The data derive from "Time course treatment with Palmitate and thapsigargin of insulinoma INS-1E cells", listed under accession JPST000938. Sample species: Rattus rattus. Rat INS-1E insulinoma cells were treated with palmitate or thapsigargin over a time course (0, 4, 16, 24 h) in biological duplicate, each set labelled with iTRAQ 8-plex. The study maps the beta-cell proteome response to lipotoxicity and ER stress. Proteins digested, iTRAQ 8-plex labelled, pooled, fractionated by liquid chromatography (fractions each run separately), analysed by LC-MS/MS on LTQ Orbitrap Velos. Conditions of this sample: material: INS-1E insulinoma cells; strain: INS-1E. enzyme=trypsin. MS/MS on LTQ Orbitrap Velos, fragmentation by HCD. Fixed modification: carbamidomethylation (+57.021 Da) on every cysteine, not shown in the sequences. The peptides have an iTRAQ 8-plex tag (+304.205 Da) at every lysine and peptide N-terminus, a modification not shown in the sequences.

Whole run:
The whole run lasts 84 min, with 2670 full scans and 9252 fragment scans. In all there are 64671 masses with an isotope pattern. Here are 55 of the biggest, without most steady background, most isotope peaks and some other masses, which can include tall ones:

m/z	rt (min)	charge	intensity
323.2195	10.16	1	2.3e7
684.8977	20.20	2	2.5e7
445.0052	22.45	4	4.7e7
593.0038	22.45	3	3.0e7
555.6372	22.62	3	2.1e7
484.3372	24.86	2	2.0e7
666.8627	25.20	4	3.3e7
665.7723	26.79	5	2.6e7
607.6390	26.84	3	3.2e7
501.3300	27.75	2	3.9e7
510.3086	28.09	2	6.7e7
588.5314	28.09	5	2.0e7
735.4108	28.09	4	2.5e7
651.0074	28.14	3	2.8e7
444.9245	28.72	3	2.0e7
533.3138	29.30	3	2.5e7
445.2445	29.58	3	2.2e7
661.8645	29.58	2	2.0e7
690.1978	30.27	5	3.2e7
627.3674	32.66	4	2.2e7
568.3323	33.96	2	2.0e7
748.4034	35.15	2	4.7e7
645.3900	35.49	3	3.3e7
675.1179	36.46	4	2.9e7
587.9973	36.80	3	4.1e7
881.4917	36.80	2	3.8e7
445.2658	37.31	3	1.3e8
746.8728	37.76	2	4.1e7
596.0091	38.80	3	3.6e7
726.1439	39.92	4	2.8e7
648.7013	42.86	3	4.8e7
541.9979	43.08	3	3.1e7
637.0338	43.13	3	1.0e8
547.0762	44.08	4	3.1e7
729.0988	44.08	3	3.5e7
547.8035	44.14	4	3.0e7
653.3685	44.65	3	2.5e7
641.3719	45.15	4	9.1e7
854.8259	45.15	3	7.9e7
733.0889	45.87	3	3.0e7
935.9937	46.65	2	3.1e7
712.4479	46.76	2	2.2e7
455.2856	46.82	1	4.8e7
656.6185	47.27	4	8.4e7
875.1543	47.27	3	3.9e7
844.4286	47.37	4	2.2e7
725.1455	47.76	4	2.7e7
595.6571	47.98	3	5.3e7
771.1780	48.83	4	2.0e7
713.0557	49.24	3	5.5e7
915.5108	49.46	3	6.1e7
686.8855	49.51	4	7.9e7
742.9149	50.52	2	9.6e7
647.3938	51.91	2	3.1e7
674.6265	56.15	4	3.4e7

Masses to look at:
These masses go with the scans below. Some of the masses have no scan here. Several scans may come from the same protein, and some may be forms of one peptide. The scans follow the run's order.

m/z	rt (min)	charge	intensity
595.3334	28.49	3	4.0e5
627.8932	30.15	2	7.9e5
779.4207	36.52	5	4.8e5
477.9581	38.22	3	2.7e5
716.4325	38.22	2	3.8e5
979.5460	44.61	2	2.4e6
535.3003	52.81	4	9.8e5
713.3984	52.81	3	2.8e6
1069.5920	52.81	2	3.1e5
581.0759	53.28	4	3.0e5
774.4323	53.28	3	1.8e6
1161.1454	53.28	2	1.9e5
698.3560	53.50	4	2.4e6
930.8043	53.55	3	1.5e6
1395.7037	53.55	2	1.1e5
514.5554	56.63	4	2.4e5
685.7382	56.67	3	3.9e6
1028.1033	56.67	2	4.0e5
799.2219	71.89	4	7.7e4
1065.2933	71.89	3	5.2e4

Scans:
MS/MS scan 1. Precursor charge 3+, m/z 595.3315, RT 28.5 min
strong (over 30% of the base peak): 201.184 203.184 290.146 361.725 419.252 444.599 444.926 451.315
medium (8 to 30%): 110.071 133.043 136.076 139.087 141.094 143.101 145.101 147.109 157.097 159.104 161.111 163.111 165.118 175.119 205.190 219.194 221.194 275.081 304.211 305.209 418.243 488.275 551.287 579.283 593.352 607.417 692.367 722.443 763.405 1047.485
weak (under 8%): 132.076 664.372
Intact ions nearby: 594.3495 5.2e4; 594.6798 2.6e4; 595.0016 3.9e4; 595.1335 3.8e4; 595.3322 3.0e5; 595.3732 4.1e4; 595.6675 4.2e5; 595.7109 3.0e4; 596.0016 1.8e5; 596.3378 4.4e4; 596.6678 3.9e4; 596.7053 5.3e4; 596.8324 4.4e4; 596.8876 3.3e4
Peaks accounted for: 451.32 = y1+ +K, 607.42 = y2+ +R, 304.21 = y2++, 722.44 = y3+ +D, 361.73 = y3++, 419.25 = b1+ +N, 579.28 = b2+ +C, 692.37 = b3+ +L, 763.41 = b4+ +A, 551.29 = a2+, 664.37 = a3+, 133.04 = imm. C(cam), 305.21 = intact tag
Call: NCLALADDRK (confidence 0.99)
Protein: Core histone macro-H2A.1 (Macroh2a1, Q02874, Rattus norvegicus)

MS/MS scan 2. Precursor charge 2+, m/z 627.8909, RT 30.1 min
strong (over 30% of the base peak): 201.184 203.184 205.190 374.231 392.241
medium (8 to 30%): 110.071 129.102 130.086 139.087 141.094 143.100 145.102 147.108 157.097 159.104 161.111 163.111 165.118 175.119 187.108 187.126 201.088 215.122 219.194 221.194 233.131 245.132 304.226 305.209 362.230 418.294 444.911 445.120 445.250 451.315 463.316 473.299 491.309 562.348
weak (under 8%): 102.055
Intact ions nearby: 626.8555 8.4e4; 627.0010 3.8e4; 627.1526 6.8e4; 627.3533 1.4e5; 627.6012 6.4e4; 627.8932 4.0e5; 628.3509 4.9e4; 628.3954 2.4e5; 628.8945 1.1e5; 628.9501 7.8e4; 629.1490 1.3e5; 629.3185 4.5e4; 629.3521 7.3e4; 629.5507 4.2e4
Peaks accounted for: -
Call: no confident match

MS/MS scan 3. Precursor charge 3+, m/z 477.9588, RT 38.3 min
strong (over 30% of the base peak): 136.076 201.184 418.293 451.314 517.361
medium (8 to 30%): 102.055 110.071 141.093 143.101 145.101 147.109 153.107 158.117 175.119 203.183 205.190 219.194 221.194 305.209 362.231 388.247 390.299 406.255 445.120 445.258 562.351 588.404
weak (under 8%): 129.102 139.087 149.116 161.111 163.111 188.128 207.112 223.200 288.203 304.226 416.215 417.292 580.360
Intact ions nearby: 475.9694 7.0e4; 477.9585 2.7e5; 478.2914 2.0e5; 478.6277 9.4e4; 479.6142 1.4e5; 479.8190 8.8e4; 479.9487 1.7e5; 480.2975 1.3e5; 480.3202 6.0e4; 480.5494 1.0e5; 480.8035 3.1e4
Peaks accounted for: 451.31 = y1+ +K, 580.36 = y2+ +E, 418.29 = b1+ +I, 517.36 = b2+ +V, 562.35 = y2-H2O+, 390.30 = a1+, 102.06 = imm. E, 136.08 = imm. Y, 305.21 = intact tag
Call: IVAYTEK (confidence 0.99)
Protein: Protein disulfide-isomerase A3 (Pdia3, P11598, Rattus norvegicus)

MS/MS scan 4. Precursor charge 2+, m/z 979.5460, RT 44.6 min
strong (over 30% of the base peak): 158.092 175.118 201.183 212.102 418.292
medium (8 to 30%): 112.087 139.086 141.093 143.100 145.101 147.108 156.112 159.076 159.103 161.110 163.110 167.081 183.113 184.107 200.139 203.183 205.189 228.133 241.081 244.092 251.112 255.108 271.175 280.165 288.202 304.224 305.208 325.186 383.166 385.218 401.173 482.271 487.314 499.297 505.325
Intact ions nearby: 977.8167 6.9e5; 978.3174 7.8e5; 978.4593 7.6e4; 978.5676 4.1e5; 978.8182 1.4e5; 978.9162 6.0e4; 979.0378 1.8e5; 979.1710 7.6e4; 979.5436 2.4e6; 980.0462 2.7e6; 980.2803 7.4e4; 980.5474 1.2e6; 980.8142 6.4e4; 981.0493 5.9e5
Peaks accounted for: 175.12 = y1+ +R, 288.20 = y2+ +L, 499.30 = y4+ +PN, 418.29 = b1+ +L, 505.33 = b2+ +S, 158.09 = y1-NH3+, 271.18 = y2-NH3+, 385.22 = y3-NH3+, 482.27 = y4-NH3+, 487.31 = b2-H2O+, 325.19 = internal LPN, 383.17 = internal ERD-H2O, 401.17 = internal ERD, 112.09 = imm. R-NH3, 305.21 = intact tag
Call: LSAEERDQLLPNLR (confidence 0.90)
Protein: Pterin-4-alpha-carbinolamine dehydratase (Pcbd1, P61459, Rattus norvegicus)

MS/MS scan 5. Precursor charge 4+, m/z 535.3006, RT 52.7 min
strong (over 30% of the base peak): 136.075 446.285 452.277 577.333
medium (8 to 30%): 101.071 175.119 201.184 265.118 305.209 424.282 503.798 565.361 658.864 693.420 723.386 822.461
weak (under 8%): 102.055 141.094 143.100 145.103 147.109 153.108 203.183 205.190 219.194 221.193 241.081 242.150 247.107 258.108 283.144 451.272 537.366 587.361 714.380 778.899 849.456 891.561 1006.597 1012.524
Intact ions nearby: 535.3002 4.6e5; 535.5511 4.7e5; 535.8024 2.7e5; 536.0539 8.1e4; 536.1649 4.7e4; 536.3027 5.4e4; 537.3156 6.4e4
Peaks accounted for: 175.12 = y1+ +R, 891.56 = y5+, 446.29 = y5++, 1006.60 = y6+ +D, 503.80 = y6++, 577.33 = y7++ +F, 658.86 = y8++ +Y, 723.39 = y9++ +E, 452.28 = b1+ +F, 565.36 = b2+ +L, 693.42 = b3+ +Q, 822.46 = b4+ +E, 714.38 = y9-H2O++, 778.90 = y10-NH3++, 424.28 = a1+, 537.37 = a2+, 242.15 = internal LQ, 258.11 = internal QE, 101.07 = imm. Q, 102.06 = imm. E, 136.08 = imm. Y, 305.21 = intact tag
Call: FLQEYFDGNLKR (confidence 0.99)
Protein: Protein disulfide-isomerase A3 (Pdia3, P11598, Rattus norvegicus)

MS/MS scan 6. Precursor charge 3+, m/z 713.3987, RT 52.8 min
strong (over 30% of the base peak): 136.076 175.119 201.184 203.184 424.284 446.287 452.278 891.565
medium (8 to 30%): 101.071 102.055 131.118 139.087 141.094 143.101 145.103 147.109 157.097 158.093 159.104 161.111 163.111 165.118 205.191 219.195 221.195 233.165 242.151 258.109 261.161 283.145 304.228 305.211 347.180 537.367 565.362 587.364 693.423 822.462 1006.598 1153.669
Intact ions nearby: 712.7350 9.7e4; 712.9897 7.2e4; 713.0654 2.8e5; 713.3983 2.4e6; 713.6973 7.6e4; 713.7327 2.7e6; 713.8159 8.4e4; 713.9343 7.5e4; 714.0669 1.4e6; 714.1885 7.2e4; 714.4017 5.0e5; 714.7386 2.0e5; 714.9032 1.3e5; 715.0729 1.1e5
Same neutral mass as scan 5, at another charge and at about the same time. Shared peaks include that scan's b1+, b2+, b3+, b4+, y1+, y5+, y5++ and y6+.
Peaks accounted for: 175.12 = y1+ +R, 891.57 = y5+, 446.29 = y5++, 1006.60 = y6+ +D, 1153.67 = y7+ +F, 452.28 = b1+ +F, 565.36 = b2+ +L, 693.42 = b3+ +Q, 822.46 = b4+ +E, 158.09 = y1-NH3+, 424.28 = a1+, 537.37 = a2+, 242.15 = internal LQ, 258.11 = internal QE, 101.07 = imm. Q, 102.06 = imm. E, 136.08 = imm. Y, 305.21 = intact tag
Call: FLQEYFDGNLKR (confidence 0.99)
Protein: Protein disulfide-isomerase A3 (Pdia3, P11598, Rattus norvegicus)

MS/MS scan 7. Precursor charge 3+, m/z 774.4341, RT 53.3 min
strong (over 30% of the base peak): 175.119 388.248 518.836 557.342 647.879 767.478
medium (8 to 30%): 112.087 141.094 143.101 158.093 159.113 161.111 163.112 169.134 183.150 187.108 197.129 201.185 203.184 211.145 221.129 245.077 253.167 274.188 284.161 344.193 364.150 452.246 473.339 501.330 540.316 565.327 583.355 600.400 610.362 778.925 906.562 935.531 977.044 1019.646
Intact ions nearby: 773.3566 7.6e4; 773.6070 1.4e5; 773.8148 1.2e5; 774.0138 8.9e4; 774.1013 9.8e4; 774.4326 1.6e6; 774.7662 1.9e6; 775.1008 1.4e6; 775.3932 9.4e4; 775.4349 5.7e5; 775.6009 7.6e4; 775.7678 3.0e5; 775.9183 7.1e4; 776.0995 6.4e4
Peaks accounted for: 175.12 = y1+ +R, 274.19 = y2+ +V, 557.34 = y5+ +PVS, 767.48 = y7+ +PL, 518.84 = y9++ +LR, 583.36 = y10++ +E, 647.88 = y11++ +E, 778.93 = y13++ +FD, 935.53 = y16++ +LVT, 452.25 = b1+ +M[Oxidation], 565.33 = b2+ +L, 158.09 = y1-NH3+, 344.19 = y3-NH3+, 540.32 = y5-NH3+, 906.56 = y8-NH3+, 1019.65 = y9-NH3+, 501.33 = b2-CH4SO+, 600.40 = b3-CH4SO+, 159.11 = internal VS-CO, 169.13 = internal PV-CO, 183.15 = internal PL-CO, 187.11 = internal VS, 197.13 = internal PV, 211.15 = internal PL, 245.08 = internal DE, 284.16 = internal PVS, 364.15 = internal TFD, 112.09 = imm. R-NH3
Call: M[Oxidation]LVTFDEELRPLPVSVR (confidence 0.99)
Protein: 26S proteasome non-ATPase regulatory subunit 2 (Psmd2, Q4FZT9, Rattus norvegicus)

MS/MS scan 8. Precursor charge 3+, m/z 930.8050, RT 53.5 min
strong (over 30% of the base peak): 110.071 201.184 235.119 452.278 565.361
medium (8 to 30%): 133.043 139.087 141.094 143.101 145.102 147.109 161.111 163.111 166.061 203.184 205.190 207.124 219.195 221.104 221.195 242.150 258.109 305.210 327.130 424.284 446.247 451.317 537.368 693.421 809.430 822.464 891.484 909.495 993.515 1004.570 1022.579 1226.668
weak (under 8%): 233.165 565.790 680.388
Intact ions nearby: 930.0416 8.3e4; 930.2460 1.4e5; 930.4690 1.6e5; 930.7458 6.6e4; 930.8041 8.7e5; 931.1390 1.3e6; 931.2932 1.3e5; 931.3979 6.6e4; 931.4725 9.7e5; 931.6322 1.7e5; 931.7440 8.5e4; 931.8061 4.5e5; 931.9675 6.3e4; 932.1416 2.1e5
Peaks accounted for: 451.32 = y1+ +K, 680.39 = y3+ +DN, 809.43 = y4+ +E, 452.28 = b1+ +F, 565.36 = b2+ +I, 693.42 = b3+ +Q, 822.46 = b4+ +E, 909.50 = b5+ +S, 1022.58 = b6+ +I, 1226.67 = b8+ +FG, 993.52 = y6-CH4SO+, 891.48 = b5-H2O+, 1004.57 = b6-H2O+, 424.28 = a1+, 537.37 = a2+, 207.12 = internal PH-CO, 235.12 = internal PH, 242.15 = internal IQ, 258.11 = internal QE, 110.07 = imm. H, 133.04 = imm. C(cam), 305.21 = intact tag
Call: FIQESIFGLCPHM[Oxidation]TEDNK (confidence 0.99)
Protein: Protein disulfide-isomerase A3 (Pdia3, P11598, Rattus norvegicus)

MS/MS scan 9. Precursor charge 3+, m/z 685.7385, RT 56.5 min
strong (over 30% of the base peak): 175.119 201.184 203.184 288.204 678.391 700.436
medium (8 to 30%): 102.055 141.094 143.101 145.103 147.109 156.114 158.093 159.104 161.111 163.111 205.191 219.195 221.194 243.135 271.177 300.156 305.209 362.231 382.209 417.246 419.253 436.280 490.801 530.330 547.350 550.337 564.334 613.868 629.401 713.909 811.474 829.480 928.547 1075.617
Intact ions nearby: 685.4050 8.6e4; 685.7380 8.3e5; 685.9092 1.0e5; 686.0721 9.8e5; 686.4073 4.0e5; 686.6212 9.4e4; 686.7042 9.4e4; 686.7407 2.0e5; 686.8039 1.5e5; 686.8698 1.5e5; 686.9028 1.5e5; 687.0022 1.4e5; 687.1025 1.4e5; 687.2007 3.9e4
Peaks accounted for: 175.12 = y1+ +R, 288.20 = y2+ +L, 417.25 = y3+ +E, 530.33 = y4+ +L, 629.40 = y5+ +V, 700.44 = y6+ +A, 829.48 = y7+ +E, 928.55 = y8+ +V, 1075.62 = y9+ +F, 362.23 = b1+ +G, 419.25 = b2+ +G, 490.80 = b4++ +KE, 564.33 = b5++ +F, 613.87 = b6++ +V, 678.39 = b7++ +E, 713.91 = b8++ +A, 158.09 = y1-NH3+, 271.18 = y2-NH3+, 811.47 = y7-H2O+, 243.14 = internal LE, 300.16 = internal VEA, 102.06 = imm. E, 305.21 = intact tag
Call: GGKEFVEAVLELR (confidence 0.99)
Protein: Core histone macro-H2A.1 (Macroh2a1, Q02874, Rattus norvegicus)

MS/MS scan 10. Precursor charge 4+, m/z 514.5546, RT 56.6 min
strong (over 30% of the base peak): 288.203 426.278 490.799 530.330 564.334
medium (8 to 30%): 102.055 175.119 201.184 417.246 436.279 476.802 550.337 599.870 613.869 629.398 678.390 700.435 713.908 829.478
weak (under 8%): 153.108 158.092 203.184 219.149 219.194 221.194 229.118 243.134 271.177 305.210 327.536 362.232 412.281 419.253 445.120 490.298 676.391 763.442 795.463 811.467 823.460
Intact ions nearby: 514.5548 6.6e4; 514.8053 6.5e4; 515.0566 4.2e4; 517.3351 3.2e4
Same neutral mass as scan 9, in a different charge state and at about the same time. Shared peaks include scan 9's b8++, y1+, y2+, y3+, y4+, y5+, y6+ and y7+.
Peaks accounted for: 175.12 = y1+ +R, 288.20 = y2+ +L, 417.25 = y3+ +E, 530.33 = y4+ +L, 629.40 = y5+ +V, 700.44 = y6+ +A, 829.48 = y7+ +E, 362.23 = b1+ +G, 419.25 = b2+ +G, 426.28 = b3++ +K, 490.80 = b4++ +E, 564.33 = b5++ +F, 613.87 = b6++ +V, 678.39 = b7++ +E, 713.91 = b8++ +A, 763.44 = b9++ +V, 158.09 = y1-NH3+, 271.18 = y2-NH3+, 811.47 = y7-H2O+, 229.12 = internal VE, 243.13 = internal LE, 102.06 = imm. E, 305.21 = intact tag
Call: GGKEFVEAVLELR (confidence 0.99)
Protein: Core histone macro-H2A.1 (Macroh2a1, Q02874, Rattus norvegicus)

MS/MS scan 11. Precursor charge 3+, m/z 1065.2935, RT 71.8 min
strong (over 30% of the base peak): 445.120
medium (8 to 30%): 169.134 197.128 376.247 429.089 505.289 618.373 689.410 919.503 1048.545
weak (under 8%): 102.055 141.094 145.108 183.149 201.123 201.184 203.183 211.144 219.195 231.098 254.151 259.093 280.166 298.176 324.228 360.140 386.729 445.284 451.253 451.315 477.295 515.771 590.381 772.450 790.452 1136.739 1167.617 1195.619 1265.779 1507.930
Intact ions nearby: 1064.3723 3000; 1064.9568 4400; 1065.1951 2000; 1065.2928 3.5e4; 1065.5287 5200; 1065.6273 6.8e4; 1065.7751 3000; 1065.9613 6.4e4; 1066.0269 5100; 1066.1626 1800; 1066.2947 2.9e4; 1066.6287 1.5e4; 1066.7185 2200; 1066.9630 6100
Peaks accounted for: 451.32 = y1+ +K, 1136.74 = y7+, 1265.78 = y8+ +E, 376.25 = b1+ +A, 505.29 = b2+ +E, 618.37 = b3+ +L, 689.41 = b4+ +A, 790.45 = b5+ +T, 919.50 = b6+ +E, 1048.55 = b7+ +E, 772.45 = b5-H2O+, 477.30 = a2+, 590.38 = a3+, 280.17 = internal PVT-H2O, 298.18 = internal PVT, 324.23 = internal PIL, 360.14 = internal TEE, 102.06 = imm. E
Call: AELATEEFLPVTPILEGFVILRK (confidence 0.99)
Protein: 26S proteasome non-ATPase regulatory subunit 2 (Psmd2, Q4FZT9, Rattus norvegicus)

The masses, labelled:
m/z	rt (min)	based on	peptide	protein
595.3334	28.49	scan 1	NCLALADDRK	Macroh2a1
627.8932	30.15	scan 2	no label	-
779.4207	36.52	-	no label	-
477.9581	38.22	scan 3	IVAYTEK	Pdia3
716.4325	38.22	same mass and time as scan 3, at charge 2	IVAYTEK	Pdia3
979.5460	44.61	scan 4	LSAEERDQLLPNLR	Pcbd1
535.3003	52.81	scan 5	FLQEYFDGNLKR	Pdia3
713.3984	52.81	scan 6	FLQEYFDGNLKR	Pdia3
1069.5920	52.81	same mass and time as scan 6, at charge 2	FLQEYFDGNLKR	Pdia3
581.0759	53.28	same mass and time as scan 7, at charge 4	M[Oxidation]LVTFDEELRPLPVSVR	Psmd2
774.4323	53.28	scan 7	M[Oxidation]LVTFDEELRPLPVSVR	Psmd2
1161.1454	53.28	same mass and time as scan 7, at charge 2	M[Oxidation]LVTFDEELRPLPVSVR	Psmd2
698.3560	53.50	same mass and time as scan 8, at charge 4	FIQESIFGLCPHM[Oxidation]TEDNK	Pdia3
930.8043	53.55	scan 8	FIQESIFGLCPHM[Oxidation]TEDNK	Pdia3
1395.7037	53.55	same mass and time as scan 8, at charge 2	FIQESIFGLCPHM[Oxidation]TEDNK	Pdia3
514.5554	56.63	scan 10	GGKEFVEAVLELR	Macroh2a1
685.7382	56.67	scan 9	GGKEFVEAVLELR	Macroh2a1
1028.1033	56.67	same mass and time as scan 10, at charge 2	GGKEFVEAVLELR	Macroh2a1
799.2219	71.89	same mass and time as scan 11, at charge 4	AELATEEFLPVTPILEGFVILRK	Psmd2
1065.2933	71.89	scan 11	AELATEEFLPVTPILEGFVILRK	Psmd2

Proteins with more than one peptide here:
- Scans 1, 9 and 10: 2 peptides of Core histone macro-H2A.1 (Macroh2a1, Q02874, Rattus norvegicus). These scans cover residues 233-245 and 292-301 of its 368 residues.
- Scans 3, 5, 6 and 8: 3 peptides of Protein disulfide-isomerase A3 (Pdia3, P11598, Rattus norvegicus). These scans cover residues 219-225, 235-252 and 352-363 of its 505 residues.
- Scans 7 and 11: 2 peptides of 26S proteasome non-ATPase regulatory subunit 2 (Psmd2, Q4FZT9, Rattus norvegicus). These scans cover residues 829-845 and 880-902 of its 908 residues.